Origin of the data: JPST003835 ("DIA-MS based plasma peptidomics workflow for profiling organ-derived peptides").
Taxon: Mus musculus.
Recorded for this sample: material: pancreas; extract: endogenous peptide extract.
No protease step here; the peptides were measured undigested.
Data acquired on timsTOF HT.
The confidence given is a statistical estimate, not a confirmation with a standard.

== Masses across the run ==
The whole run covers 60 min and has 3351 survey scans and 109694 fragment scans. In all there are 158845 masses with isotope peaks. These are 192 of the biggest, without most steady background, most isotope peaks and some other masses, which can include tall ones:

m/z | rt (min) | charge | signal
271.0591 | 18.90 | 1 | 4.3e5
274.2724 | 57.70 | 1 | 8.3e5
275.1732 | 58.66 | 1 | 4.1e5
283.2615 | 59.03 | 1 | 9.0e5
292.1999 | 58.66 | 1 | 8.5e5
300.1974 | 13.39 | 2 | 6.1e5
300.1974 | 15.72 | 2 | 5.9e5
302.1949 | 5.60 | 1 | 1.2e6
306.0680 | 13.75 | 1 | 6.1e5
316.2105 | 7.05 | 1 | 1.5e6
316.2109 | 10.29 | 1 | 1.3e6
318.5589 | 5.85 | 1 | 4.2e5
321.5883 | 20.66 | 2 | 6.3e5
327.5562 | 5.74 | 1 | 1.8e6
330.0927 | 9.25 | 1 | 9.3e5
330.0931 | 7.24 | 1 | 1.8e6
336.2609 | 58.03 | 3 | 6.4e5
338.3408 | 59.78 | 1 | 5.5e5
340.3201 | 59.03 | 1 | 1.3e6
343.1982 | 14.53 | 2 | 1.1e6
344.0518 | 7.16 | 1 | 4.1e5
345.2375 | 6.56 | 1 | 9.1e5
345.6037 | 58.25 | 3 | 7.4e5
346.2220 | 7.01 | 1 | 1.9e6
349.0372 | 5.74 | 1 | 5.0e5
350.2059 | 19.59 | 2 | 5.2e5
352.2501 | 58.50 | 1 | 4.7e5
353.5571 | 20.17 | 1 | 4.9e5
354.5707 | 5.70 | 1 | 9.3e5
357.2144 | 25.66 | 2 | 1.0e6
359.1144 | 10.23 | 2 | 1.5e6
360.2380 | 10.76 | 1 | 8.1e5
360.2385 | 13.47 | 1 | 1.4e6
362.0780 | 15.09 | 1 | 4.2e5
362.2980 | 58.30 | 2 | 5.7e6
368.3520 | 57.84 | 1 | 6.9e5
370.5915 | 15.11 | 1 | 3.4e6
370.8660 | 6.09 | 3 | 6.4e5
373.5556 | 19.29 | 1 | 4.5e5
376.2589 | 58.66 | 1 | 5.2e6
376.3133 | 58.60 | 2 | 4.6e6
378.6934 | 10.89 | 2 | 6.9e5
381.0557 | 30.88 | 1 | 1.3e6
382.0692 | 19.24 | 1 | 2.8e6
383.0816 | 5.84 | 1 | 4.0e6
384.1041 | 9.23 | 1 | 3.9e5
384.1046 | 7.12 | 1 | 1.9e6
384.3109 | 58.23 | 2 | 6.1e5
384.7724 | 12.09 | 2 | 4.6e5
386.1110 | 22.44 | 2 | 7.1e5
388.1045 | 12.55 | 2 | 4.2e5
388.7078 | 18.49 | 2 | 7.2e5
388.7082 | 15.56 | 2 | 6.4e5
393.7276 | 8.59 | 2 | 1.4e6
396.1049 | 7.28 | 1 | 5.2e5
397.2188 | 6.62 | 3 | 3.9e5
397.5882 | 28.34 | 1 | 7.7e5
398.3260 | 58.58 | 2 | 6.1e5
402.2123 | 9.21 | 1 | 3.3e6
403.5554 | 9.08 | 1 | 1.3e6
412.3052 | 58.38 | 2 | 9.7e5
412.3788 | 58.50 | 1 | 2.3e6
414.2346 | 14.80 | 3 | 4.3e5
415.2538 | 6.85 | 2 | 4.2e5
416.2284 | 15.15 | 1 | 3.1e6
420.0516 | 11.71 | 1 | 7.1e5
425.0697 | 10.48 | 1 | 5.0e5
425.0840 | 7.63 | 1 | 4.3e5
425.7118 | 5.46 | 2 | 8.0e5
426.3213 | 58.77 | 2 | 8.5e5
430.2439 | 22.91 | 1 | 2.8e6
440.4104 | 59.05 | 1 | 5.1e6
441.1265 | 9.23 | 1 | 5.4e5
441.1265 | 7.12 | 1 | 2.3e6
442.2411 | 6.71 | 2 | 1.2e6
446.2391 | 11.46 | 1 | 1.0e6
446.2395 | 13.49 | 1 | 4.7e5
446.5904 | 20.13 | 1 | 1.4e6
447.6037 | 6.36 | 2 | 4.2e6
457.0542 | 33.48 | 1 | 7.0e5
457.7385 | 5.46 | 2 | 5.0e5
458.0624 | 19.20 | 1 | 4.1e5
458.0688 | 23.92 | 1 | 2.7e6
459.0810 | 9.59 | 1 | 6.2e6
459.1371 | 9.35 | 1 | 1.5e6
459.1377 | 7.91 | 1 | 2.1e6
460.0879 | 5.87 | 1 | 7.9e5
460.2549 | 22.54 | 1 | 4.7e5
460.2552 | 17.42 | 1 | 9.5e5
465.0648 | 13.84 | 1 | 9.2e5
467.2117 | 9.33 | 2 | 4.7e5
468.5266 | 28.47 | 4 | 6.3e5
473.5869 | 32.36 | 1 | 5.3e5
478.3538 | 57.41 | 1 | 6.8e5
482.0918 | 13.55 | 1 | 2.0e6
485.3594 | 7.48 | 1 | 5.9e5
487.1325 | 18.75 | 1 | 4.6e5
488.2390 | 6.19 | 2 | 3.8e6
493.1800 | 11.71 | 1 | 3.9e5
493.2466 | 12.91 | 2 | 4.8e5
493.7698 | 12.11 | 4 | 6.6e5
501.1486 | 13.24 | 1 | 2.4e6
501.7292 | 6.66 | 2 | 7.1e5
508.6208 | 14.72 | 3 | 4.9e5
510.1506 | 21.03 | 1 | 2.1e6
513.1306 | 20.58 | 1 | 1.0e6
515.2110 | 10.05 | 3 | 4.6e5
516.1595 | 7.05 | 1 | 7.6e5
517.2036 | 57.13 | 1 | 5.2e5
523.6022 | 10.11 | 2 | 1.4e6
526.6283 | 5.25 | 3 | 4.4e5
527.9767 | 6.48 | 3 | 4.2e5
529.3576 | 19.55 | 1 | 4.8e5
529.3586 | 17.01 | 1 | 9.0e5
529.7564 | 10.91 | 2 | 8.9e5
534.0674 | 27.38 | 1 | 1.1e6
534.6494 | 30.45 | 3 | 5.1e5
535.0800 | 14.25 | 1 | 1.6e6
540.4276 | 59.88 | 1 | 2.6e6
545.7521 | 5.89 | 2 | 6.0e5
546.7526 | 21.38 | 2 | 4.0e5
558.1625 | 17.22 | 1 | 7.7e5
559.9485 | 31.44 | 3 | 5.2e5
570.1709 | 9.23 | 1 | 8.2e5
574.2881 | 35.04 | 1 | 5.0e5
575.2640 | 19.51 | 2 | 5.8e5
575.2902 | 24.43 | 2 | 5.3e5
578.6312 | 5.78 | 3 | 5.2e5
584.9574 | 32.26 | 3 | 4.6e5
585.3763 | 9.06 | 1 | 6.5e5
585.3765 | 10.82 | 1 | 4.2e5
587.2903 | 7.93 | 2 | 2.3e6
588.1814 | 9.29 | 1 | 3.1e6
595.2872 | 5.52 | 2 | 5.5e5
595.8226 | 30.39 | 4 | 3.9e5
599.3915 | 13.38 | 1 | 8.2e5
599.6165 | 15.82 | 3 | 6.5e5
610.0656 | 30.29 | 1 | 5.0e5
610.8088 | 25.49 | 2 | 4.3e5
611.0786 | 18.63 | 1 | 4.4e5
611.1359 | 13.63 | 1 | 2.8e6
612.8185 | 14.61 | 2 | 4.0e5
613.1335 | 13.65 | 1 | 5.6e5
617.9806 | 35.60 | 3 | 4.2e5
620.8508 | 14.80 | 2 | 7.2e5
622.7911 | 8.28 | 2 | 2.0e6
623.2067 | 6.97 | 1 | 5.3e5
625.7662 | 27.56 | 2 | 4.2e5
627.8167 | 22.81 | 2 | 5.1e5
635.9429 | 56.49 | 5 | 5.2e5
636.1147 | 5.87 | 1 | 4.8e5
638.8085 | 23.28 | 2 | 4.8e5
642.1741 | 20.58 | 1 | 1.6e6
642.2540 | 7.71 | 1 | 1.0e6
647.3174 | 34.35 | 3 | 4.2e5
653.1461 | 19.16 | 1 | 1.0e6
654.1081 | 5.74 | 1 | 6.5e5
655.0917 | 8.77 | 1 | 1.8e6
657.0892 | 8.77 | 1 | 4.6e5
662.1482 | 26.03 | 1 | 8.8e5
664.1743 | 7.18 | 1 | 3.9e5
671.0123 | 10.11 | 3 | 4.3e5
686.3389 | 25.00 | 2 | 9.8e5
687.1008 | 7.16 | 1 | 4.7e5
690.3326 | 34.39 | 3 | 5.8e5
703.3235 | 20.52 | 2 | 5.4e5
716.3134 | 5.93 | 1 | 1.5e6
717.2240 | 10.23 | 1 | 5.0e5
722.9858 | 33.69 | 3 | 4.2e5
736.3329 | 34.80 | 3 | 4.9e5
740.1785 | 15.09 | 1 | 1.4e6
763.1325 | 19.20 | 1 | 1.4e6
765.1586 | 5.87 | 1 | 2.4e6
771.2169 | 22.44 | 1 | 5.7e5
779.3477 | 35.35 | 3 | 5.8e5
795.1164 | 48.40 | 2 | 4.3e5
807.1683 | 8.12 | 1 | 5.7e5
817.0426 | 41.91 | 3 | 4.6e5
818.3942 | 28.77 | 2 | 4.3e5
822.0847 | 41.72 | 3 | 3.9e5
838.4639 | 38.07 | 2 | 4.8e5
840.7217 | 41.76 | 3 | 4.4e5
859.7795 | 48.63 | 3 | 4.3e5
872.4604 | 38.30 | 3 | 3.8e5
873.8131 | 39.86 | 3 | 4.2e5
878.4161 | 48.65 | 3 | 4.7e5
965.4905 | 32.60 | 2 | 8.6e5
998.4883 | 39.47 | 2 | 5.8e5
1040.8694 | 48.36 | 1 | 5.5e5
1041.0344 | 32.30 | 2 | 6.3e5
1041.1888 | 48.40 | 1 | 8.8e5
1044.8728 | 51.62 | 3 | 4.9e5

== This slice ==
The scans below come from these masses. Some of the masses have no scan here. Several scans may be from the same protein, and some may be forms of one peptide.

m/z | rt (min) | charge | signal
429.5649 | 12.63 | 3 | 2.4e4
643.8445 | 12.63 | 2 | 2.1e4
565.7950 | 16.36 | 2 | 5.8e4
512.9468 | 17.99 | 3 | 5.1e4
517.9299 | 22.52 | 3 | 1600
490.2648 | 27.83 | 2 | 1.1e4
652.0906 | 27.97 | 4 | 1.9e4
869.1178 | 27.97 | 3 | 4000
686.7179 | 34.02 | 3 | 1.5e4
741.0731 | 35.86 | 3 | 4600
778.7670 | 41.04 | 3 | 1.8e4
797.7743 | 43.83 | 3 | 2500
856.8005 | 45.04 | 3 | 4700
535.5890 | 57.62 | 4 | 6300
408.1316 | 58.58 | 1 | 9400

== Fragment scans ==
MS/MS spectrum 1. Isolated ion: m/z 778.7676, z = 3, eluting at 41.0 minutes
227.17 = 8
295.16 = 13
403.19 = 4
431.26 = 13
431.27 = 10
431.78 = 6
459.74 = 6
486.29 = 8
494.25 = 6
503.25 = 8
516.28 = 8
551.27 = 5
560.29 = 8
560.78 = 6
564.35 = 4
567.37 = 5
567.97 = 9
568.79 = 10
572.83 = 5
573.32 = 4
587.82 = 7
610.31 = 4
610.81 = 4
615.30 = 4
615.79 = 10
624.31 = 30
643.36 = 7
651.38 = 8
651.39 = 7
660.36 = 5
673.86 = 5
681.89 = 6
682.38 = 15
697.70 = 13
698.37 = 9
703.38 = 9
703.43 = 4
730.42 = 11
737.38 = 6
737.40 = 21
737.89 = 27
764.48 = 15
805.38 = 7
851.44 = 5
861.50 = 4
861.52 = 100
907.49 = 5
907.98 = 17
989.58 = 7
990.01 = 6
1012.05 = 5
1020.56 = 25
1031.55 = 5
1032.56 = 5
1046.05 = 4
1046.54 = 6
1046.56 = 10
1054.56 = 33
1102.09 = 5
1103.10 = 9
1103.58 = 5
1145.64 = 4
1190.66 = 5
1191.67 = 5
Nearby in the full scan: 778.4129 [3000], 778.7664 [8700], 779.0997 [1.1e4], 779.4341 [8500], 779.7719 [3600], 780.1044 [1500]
Assignments: y7 = 861.52, y18++ = 1054.56, b18++ = 1020.56, y6 = 764.48, y7++ = 431.26, y2 = 295.16, internal-PLSRLY = 730.42, y18-NH3++ M+1 = 1046.56, y18+++ = 703.38, y8-H2O++ = 486.29, b2 = 227.17, b9++ = 516.28, y5 = 651.38, y8 = 989.58, y11-H2O++ = 643.36, b13++ = 737.38, b19++ = 1102.09, b9 M+1 = 1032.56, b10++ = 572.83, b18-NH3++ = 1012.05, b9 = 1031.55, y10 = 1190.66, y4 = 564.35, y18-NH3++ = 1046.05
Plausible peptides:
- LLPQIHEAEISNQPLSRLYL, probability 99%

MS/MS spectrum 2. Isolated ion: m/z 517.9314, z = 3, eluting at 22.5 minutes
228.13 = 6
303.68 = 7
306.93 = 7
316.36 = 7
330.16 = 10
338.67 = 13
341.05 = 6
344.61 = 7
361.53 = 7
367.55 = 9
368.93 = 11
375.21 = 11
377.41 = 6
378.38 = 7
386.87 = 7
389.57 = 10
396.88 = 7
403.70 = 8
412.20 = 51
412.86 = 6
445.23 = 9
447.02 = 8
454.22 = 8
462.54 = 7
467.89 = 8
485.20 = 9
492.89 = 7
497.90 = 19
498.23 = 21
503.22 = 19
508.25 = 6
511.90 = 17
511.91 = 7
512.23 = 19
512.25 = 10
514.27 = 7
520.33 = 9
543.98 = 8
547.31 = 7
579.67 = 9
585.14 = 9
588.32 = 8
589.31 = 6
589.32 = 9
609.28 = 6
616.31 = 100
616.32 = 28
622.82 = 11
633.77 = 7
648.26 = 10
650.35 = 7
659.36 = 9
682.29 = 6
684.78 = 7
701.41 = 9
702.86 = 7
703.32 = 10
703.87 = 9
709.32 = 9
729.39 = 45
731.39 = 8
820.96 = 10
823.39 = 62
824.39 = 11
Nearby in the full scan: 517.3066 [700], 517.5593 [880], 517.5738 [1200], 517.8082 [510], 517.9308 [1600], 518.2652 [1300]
Assignments: b6 = 616.31, y7 = 823.39, y7++ = 412.20, b7 = 729.39, b5 = 503.22, parent-NH3+++ = 512.25, y4 = 485.20, y6-NH3 = 709.32, y11-H2O++ = 588.32, b13++ = 702.86, internal-QIHE = 508.25
Plausible peptides:
- SRDSGLLPQIHEAE, probability 90%

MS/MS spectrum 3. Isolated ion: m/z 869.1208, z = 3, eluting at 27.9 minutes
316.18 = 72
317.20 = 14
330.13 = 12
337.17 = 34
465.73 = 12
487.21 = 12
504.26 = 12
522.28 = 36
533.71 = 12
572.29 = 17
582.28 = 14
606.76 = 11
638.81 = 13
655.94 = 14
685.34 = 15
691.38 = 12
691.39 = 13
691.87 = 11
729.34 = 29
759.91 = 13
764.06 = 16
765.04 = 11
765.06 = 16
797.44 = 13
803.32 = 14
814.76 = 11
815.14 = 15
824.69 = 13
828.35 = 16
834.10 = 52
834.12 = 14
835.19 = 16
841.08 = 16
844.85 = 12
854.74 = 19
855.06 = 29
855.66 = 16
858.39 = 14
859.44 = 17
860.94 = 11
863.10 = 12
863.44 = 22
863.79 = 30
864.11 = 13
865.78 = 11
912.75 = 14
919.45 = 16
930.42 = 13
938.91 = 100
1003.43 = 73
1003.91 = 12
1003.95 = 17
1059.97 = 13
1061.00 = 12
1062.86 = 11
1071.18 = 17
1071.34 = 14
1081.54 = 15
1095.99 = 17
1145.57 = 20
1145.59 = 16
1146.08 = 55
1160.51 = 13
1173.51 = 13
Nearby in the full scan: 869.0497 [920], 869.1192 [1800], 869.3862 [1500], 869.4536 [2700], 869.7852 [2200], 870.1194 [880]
Assignments: y3 = 316.18, y21++ = 1146.08, b10++ = 522.28, b6++ = 337.17, parent-NH3+++ = 863.44, b21++ = 1145.57, b20++ = 1081.54, b14++ = 759.91, parent-H2O+++ = 863.10, b13++ = 691.38
Plausible peptides:
- RSASRDSGLLPQIHEAEISNQPLS, probability 90%

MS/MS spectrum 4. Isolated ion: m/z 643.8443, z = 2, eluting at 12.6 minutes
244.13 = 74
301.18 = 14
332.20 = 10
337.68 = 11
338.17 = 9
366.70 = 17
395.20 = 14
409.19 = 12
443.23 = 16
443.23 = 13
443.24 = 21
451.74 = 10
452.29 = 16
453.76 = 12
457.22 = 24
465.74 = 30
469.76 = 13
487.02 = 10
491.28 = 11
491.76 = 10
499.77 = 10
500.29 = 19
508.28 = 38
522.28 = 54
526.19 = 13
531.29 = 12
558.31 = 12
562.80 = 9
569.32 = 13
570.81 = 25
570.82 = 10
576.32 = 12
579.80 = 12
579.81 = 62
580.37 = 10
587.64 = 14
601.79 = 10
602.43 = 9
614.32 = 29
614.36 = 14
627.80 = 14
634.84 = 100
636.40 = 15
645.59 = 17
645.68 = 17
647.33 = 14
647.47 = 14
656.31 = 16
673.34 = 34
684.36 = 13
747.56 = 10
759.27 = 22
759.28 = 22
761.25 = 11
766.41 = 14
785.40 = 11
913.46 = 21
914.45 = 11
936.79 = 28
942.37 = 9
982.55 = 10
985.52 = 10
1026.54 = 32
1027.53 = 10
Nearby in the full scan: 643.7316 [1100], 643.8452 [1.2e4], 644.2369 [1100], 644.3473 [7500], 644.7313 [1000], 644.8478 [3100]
Assignments: parent-H2O++ = 634.84, y2 = 244.13, b10++ = 522.28, b6 = 673.34, b10-NH3 = 1026.54, b9++ = 465.74, b11++ = 570.81, b9-NH3++ = 457.22, y8++ = 443.24, b9-NH3 = 913.46, b6-NH3 = 656.31, y6 = 614.36, b5 = 558.31, b8++ = 409.19
Plausible peptides:
- RSASRDSGLLPQ, probability 95%

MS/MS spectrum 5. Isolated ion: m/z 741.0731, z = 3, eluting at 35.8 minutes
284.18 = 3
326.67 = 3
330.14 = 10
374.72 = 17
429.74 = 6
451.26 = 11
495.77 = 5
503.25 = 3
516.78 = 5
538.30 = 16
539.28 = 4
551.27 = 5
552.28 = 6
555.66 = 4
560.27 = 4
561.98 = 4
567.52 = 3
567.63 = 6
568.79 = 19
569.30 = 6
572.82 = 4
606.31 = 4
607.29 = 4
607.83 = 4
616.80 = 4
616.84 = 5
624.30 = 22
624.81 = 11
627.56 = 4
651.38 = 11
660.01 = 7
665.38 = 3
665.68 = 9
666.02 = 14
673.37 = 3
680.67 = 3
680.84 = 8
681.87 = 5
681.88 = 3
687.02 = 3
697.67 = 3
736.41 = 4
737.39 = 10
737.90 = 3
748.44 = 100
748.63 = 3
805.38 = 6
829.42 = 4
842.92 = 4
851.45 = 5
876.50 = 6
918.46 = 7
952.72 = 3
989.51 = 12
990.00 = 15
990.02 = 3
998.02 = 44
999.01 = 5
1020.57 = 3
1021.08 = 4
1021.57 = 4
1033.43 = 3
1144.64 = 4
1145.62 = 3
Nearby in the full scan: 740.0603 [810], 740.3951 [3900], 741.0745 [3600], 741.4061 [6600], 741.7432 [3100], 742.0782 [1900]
Compared with scan 1, this peptide measures about 113.08 Da lighter. Recurring here: that scan's b10++, b13++ and b18++. Shifted by that mass, divided by the ion's charge: that scan's y4 to 451.26 (y3 here), y5 to 538.30 (y4 here), y6 to 651.38 (y5 here), y7 to 748.44 (y6 here), y7++ to 374.72 (y6++ here).
Assignments: y6 = 748.44, y17++ = 998.02, y6++ = 374.72, y4 = 538.30, y17-NH3++ M+1 = 990.00, y17+++ M+1 = 666.02, y17-NH3++ = 989.51, y5 = 651.38, y3 = 451.26, b13++ = 737.39, y17+++ = 665.68, y7 = 876.50, y7-H2O++ = 429.74, y8++ = 495.77, b11-NH3++ = 607.83, b10 = 1144.64, y9++ = 539.28, b10++ = 572.82, b18++ = 1020.57, b12++ = 673.37
Plausible peptides:
- LLPQIHEAEISNQPLSRLY, probability 99%

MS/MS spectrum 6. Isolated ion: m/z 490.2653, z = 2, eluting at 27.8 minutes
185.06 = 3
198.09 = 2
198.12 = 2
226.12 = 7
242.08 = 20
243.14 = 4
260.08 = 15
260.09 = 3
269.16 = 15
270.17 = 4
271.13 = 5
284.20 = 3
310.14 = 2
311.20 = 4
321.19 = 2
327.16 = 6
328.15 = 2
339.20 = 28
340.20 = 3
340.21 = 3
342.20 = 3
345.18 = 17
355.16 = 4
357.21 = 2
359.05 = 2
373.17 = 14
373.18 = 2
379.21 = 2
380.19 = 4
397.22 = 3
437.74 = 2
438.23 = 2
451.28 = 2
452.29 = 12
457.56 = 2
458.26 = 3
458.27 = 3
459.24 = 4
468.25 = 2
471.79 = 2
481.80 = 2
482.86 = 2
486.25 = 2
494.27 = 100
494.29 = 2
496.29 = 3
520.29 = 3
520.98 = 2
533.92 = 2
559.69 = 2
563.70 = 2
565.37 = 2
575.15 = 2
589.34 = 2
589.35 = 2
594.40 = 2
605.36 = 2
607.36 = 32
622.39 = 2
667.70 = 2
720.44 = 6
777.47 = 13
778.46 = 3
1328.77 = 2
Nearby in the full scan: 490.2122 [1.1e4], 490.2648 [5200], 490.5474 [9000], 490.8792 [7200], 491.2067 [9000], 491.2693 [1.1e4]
Assignments: y4 = 494.27, y5 = 607.36, internal-LPQ = 339.20, b3-H2O = 242.08, a4 = 345.18, b3 = 260.08, y2 = 269.16, b4 = 373.17, y7 = 777.47, internal-LLPQ = 452.29, internal-PQ = 226.12, y6 = 720.44, b4-H2O = 355.16, y3-NH3 = 380.19, a5 = 458.26, b2-H2O = 185.06, y3 = 397.22, internal-PQ-CO = 198.12, y3-H2O = 379.21, b5-H2O = 468.25, b5 = 486.25
Plausible peptides:
- DSGLLPQIH, probability 99%

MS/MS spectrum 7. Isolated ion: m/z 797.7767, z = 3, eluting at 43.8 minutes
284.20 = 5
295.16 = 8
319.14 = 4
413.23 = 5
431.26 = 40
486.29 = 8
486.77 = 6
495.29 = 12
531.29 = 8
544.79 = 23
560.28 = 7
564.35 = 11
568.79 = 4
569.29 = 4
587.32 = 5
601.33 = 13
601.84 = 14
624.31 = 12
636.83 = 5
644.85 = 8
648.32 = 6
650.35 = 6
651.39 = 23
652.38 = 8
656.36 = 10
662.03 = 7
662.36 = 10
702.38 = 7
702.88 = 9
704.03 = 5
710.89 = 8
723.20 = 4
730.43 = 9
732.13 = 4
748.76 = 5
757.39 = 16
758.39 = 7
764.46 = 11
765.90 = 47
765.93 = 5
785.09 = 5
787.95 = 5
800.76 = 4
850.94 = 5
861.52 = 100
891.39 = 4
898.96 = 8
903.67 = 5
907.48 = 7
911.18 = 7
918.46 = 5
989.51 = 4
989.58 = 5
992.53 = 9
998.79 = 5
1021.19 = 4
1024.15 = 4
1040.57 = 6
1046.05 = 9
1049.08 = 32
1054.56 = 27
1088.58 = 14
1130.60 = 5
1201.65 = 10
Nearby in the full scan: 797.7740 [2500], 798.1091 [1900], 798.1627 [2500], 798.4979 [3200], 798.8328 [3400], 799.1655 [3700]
Compared with scan 1, this peptide measures about 57.03 Da heavier. Shared peaks include that scan's y2, y4, y5, y6, y7, y7++, y8 and y18++. Moved by the same mass, divided by the ion's charge: that scan's b2 to 284.20 (b3 here), b9 to 1088.58 (b10 here), b9++ to 544.79 (b10++ here), b10++ to 601.33 (b11++ here), b13++ to 765.90 (b14++ here).
Assignments: y7 = 861.52, b14++ = 765.90, y7++ = 431.26, b19++ = 1049.08, y18++ = 1054.56, b10++ = 544.79, y5 = 651.39, b14-NH3++ = 757.39, b11++ M+1 = 601.84, b10 = 1088.58, b11++ = 601.33, y8++ = 495.29, y4 = 564.35, y6 = 764.46, b11 = 1201.65, y18-NH3++ = 1046.05, internal-PLSRLY = 730.43, b18++ = 992.53, b12++ = 644.85, y2 = 295.16, y8-H2O++ = 486.29, y11++ = 652.38, b19-NH3++ = 1040.57, y8 = 989.58, b20++ = 1130.60, y10-NH3++ = 587.32, b3 = 284.20
Plausible peptides:
- GLLPQIHEAEISNQPLSRLYL, probability 99%

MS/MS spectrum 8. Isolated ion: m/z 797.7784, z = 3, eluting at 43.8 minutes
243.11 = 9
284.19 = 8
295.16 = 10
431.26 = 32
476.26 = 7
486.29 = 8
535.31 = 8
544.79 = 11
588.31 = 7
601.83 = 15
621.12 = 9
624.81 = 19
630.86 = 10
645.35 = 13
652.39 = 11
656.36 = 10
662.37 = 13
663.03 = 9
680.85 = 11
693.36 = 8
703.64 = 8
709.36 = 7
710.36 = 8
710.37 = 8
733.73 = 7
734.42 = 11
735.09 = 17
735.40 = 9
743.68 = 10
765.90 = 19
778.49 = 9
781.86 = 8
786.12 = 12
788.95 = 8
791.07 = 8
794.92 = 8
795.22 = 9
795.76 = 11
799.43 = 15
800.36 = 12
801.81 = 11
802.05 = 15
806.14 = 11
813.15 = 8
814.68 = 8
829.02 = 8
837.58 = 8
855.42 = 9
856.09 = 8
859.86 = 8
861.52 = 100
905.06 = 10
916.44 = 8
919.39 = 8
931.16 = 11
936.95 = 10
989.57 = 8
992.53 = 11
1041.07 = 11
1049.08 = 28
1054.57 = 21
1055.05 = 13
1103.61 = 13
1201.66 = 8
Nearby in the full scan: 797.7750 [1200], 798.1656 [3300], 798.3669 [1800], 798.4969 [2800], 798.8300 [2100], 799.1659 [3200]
Same precursor as scan 7 and at about the same time. Recurring here: that scan's b14++, b18++, b19++, y2, y7, y7++, y8 and y18++.
Assignments: y7 = 861.52, y7++ = 431.26, b19++ = 1049.08, y18++ = 1054.57, b14++ = 765.90, y9 = 1103.61, b10++ = 544.79, b18++ = 992.53, y2 = 295.16, y8-H2O++ = 486.29, b11 = 1201.66, y8 = 989.57, b3 = 284.19, b13-NH3++ = 693.36, internal-PQIH = 476.26
Plausible peptides:
- GLLPQIHEAEISNQPLSRLYL, probability 90%

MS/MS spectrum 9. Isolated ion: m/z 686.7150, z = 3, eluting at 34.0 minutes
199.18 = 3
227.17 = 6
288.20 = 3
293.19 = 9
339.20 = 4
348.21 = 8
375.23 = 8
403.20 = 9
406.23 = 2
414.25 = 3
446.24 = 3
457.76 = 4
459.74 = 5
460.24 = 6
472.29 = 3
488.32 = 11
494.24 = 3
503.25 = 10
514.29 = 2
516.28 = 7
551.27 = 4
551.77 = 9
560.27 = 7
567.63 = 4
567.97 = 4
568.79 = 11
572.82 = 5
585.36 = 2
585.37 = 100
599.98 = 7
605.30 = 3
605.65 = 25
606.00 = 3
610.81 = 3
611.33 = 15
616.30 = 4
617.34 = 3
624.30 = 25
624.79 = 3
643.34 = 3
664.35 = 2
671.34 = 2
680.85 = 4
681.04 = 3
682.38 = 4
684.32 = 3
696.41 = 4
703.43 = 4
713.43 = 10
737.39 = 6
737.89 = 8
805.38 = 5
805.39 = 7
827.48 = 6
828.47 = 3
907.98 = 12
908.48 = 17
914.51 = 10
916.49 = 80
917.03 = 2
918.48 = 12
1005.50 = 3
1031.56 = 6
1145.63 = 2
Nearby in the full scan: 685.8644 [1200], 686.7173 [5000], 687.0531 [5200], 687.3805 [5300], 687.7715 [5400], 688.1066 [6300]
Against scan 5, this peptide measures about 163.07 Da lighter. Shared peaks include scan 5's b10++ and b13++. Shifted by that mass, divided by the ion's charge: scan 5's y6 to 585.37 (y5 here), y6++ to 293.19 (y5++ here), y7 to 713.43 (y6 here), y17++ to 916.49 (y16++ here), y17+++ to 611.33 (y16+++ here).
Assignments: y5 = 585.37, y16++ = 916.49, y16-NH3++ M+1 = 908.48, y16+++ = 611.33, y16-NH3++ = 907.98, y4 = 488.32, y8 = 914.51, y6 = 713.43, y5++ = 293.19, y3 = 375.23, y6-H2O++ = 348.21, b13++ M+1 = 737.89, b9++ = 516.28, y7 = 827.48, b9 = 1031.56, b2 = 227.17, b13++ = 737.39, b10++ = 572.82, y8++ = 457.76, y6-NH3 = 696.41, internal-LPQ = 339.20, parent-NH3+++ = 681.04, y7++ = 414.25, internal-PQIHE = 605.30, a2 = 199.18, y2 = 288.20, b12-H2O++ = 664.35, y9++ = 514.29
Plausible peptides:
- LLPQIHEAEISNQPLSRL, probability 99%

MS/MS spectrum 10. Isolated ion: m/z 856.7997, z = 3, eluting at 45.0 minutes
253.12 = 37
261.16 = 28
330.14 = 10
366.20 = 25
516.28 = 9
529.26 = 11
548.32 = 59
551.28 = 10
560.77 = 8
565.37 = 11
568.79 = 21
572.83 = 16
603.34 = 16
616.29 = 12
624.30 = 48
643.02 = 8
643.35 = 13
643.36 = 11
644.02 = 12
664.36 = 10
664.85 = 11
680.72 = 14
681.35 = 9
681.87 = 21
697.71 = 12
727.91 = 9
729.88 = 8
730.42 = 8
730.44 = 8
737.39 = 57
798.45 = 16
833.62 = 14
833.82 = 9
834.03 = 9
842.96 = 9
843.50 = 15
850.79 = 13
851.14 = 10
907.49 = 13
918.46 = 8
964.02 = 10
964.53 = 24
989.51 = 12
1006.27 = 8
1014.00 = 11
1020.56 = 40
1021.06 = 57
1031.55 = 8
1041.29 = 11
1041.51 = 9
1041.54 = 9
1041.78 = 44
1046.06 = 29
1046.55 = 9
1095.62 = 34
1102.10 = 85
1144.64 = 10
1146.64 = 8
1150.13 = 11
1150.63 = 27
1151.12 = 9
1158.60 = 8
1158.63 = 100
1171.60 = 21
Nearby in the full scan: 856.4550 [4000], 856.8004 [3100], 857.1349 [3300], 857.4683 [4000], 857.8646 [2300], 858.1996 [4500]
Compared with scan 1, this peptide measures about 234.10 Da heavier. Shared peaks include that scan's b9, b9++, b10++, b13++, b18++ and b19++. Moved by the same mass, divided by the ion's charge: that scan's y2 to 529.26 (y4 here), y4 to 798.45 (y6 here), y7 to 1095.62 (y9 here), y7++ to 548.32 (y9++ here), y18++ to 1171.60 (y20++ here).
Assignments: b20++ = 1158.63, b19++ = 1102.10, y9++ = 548.32, b18++ M+1 = 1021.06, b13++ = 737.39, b18++ = 1020.56, y2 = 253.12, y9 = 1095.62, internal-LF = 261.16, b20-NH3++ M+1 = 1150.63, y3 = 366.20, y20++ = 1171.60, b10++ = 572.83, y6 = 798.45, y10-H2O++ = 603.34, parent-H2O+++ = 850.79, b5 = 565.37, b12-NH3++ = 664.85, b20-NH3++ = 1150.13, y4 = 529.26, internal-SNQ = 330.14, b12-H2O++ = 664.36, b17++ = 964.02, b10 = 1144.64, b9++ = 516.28, b9 = 1031.55, internal-PLSRLY = 730.42
Plausible peptides:
- LLPQIHEAEISNQPLSRLYLFS, probability 90%

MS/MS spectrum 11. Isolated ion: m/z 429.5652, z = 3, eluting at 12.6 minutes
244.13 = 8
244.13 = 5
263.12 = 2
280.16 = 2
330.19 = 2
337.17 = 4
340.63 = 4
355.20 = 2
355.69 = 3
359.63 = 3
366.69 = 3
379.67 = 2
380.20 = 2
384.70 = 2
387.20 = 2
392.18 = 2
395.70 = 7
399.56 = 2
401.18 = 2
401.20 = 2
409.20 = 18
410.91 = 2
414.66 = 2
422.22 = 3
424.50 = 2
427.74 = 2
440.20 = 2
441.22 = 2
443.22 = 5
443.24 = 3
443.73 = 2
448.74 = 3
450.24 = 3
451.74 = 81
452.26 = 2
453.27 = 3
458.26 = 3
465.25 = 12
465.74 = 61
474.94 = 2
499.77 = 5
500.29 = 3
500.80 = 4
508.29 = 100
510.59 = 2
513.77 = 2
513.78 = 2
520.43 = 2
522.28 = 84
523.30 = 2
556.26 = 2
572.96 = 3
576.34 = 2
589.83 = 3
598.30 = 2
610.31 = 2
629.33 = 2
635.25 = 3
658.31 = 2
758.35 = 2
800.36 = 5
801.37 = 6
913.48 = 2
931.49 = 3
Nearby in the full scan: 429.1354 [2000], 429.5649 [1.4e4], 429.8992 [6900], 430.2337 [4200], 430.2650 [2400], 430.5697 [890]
Same neutral mass as scan 4, at another charge and at about the same time. The peaks in common include that scan's b8++, b9++, b10++, y2 and y8++.
Assignments: b10++ = 522.28, b9++ = 465.74, b8++ = 409.20, y2 = 244.13, b8-NH3 = 800.36, b6++ = 337.17, y8++ = 443.24, y4-NH3 = 453.27, b10-NH3++ = 513.77
Plausible peptides:
- RSASRDSGLLPQ, probability 90%

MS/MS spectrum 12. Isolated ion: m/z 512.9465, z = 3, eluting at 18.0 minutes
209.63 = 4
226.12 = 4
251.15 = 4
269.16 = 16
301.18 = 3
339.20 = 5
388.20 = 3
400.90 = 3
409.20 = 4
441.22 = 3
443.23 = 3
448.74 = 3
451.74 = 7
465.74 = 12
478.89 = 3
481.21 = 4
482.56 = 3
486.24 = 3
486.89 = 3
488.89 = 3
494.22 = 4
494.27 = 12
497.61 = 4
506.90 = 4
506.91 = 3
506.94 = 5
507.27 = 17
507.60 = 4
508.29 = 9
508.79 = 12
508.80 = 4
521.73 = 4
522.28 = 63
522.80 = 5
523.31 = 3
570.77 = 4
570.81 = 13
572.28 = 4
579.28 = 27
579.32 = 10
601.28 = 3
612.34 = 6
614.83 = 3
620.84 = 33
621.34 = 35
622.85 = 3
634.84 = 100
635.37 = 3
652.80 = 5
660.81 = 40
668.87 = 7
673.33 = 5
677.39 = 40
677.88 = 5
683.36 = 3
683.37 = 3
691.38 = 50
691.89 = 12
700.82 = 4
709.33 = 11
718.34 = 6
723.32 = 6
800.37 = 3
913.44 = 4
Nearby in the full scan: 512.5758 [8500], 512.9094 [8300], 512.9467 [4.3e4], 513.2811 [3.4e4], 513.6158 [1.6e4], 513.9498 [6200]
Relative to scan 4, this peptide measures about 250.14 Da heavier. Recurring here: scan 4's b6, b8++, b9++, b10++ and b11++. Moved by the same mass: scan 4's y2 to 494.27 (y4 here).
Assignments: b12++ = 634.84, b10++ = 522.28, b13++ = 691.38, parent-NH3+++ = 507.27, y2 = 269.16, b11++ = 570.81, y4 = 494.27, b9++ = 465.74, b6 = 673.33, parent-H2O+++ = 506.94, internal-PQ = 226.12, b9-NH3 = 913.44, b8++ = 409.20, b8-NH3 = 800.37
Plausible peptides:
- RSASRDSGLLPQIH, probability 99%

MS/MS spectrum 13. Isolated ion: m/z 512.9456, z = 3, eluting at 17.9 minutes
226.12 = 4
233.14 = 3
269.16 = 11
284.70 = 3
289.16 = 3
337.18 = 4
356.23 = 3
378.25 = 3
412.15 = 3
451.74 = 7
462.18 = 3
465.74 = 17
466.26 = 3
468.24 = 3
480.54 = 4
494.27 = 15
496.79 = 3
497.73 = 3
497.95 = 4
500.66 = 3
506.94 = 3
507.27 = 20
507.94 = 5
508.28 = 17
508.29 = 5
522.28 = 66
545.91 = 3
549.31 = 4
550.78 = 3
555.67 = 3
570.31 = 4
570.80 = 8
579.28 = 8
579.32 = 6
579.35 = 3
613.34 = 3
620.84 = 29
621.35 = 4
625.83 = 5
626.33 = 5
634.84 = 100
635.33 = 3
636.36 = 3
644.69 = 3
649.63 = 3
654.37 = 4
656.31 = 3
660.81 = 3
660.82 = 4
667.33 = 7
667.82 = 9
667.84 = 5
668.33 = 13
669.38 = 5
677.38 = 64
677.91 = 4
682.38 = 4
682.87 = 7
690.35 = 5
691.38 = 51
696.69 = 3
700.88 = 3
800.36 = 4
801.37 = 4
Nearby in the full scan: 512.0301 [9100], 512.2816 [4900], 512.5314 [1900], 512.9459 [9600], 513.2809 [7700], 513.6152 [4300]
Same precursor as scan 12 and at about the same time. Shared peaks include scan 12's b9++, b10++, b11++, b12++, b13++, y2 and y4.
Assignments: b12++ = 634.84, b10++ = 522.28, b13++ = 691.38, parent-NH3+++ = 507.27, b9++ = 465.74, y4 = 494.27, y2 = 269.16, b11++ = 570.80, b13-NH3++ = 682.87, b12-NH3++ = 626.33, b12-H2O++ = 625.83, b13-H2O++ = 682.38, b8-NH3 = 800.36, parent-H2O+++ = 506.94, b6-NH3 = 656.31
Plausible peptides:
- RSASRDSGLLPQIH, probability 90%

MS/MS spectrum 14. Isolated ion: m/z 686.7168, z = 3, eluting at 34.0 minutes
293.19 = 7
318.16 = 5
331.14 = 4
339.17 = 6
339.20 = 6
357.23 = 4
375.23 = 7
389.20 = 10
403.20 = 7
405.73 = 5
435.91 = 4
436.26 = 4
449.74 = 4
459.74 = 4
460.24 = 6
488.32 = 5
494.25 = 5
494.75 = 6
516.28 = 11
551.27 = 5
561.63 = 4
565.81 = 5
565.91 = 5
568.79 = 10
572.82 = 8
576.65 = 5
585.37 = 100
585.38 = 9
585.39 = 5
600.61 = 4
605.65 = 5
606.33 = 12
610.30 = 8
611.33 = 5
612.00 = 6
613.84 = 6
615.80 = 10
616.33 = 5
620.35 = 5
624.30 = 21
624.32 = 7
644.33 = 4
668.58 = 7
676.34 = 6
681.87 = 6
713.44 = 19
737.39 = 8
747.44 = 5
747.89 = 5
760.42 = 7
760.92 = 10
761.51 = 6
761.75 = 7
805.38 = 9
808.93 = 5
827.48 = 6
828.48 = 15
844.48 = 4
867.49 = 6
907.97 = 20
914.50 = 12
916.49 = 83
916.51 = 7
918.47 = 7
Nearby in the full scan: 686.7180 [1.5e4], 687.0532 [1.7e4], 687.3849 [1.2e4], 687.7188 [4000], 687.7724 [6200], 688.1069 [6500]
The same precursor as scan 9 and at about the same time. Shared peaks include scan 9's y3, y4, y5, y5++, y6, y7, y8 and y16++.
Assignments: y5 = 585.37, y16++ = 916.49, y16-NH3++ = 907.97, y6 = 713.44, y8 = 914.50, b9++ = 516.28, b13++ = 737.39, b10++ = 572.82, y5++ = 293.19, y3 = 375.23, y7 = 827.48, internal-PQIHEA = 676.34, y4 = 488.32, b11++ = 616.33, y7-NH3++ = 405.73, y3-H2O = 357.23
Plausible peptides:
- LLPQIHEAEISNQPLSRL, probability 90%

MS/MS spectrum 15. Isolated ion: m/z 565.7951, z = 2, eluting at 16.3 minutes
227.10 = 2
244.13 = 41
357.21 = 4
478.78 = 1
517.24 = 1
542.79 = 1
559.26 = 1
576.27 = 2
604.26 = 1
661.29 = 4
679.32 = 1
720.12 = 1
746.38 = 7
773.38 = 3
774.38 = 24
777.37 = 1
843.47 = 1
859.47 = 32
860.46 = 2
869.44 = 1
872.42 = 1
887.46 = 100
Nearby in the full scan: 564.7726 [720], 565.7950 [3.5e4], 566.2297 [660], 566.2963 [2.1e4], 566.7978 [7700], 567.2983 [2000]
Assignments: b9 = 887.46, y2 = 244.13, a9 = 859.47, b8 = 774.38, a8 = 746.38, y3 = 357.21, b7 = 661.29, a6 = 576.27, y2-NH3 = 227.10, b5 = 517.24, b6 = 604.26, b9-H2O = 869.44
Plausible peptides:
- SASRDSGLLPQ, probability 95%

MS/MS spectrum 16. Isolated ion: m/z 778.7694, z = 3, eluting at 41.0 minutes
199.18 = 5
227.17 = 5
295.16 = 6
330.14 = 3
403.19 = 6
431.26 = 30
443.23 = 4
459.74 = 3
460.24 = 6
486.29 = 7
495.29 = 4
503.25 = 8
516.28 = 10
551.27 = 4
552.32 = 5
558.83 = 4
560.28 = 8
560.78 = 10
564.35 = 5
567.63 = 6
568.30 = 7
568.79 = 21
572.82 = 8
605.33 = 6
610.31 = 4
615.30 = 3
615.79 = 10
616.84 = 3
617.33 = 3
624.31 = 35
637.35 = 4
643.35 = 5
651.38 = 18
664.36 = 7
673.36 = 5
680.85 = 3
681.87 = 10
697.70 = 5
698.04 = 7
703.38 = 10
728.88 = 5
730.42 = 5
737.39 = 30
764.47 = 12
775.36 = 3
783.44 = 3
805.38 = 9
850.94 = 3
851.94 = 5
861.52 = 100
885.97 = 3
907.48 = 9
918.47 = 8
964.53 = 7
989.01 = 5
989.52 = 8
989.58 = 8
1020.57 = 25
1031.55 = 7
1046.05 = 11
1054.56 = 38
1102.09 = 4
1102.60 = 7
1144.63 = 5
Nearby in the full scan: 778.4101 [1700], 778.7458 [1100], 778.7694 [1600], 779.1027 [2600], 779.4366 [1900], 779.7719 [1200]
The same precursor as scan 1 and at about the same time. Recurring here: scan 1's y4, y5, y6, y7, y7++, y8, y18++ and y18+++.
Assignments: y7 = 861.52, y18++ = 1054.56, y7++ = 431.26, b13++ = 737.39, b18++ = 1020.57, y5 = 651.38, y6 = 764.47, y18-NH3++ = 1046.05, y18+++ = 703.38, b9++ = 516.28, y8 = 989.58, b10++ = 572.82, y19-NH3++ = 1102.60, b12-H2O++ = 664.36, b9 = 1031.55, y8-H2O++ = 486.29, y2 = 295.16, internal-PLSRLY = 730.42, b13-NH3++ = 728.88, b2 = 227.17, a2 = 199.18, y4 = 564.35, b10 = 1144.63, b12++ = 673.36, y9++ = 552.32, y8++ = 495.29, b19++ = 1102.09, internal-ISNQ = 443.23, b16++ = 885.97, internal-SNQ = 330.14
Plausible peptides:
- LLPQIHEAEISNQPLSRLYL, probability 99%

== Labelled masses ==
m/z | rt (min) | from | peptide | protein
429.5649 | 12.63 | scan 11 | RSASRDSGLLPQ | Cuzd1
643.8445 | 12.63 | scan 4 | RSASRDSGLLPQ | Cuzd1
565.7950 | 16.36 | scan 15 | SASRDSGLLPQ | Cuzd1
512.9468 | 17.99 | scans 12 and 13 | RSASRDSGLLPQIH | Cuzd1
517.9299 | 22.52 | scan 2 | SRDSGLLPQIHEAE | Cuzd1
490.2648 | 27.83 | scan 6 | DSGLLPQIH | Cuzd1
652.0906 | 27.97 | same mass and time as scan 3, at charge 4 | RSASRDSGLLPQIHEAEISNQPLS | Cuzd1
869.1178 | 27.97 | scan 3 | RSASRDSGLLPQIHEAEISNQPLS | Cuzd1
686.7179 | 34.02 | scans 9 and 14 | LLPQIHEAEISNQPLSRL | Cuzd1
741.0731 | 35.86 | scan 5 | LLPQIHEAEISNQPLSRLY | Cuzd1
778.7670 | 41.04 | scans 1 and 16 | LLPQIHEAEISNQPLSRLYL | Cuzd1
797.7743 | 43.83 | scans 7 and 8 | GLLPQIHEAEISNQPLSRLYL | Cuzd1
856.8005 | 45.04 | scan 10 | LLPQIHEAEISNQPLSRLYLFS | Cuzd1
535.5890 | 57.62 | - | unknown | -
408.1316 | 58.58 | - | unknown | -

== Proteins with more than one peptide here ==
- Scans 1, 2, 3, 4, 5, 6, 7, 8, 9, 10, 11, 12, 13, 14, 15 and 16: 11 peptides of CUB and zona pellucida-like domain-containing protein 1 (Cuzd1, P70412). These scans cover residues 544-573 of its 607 residues.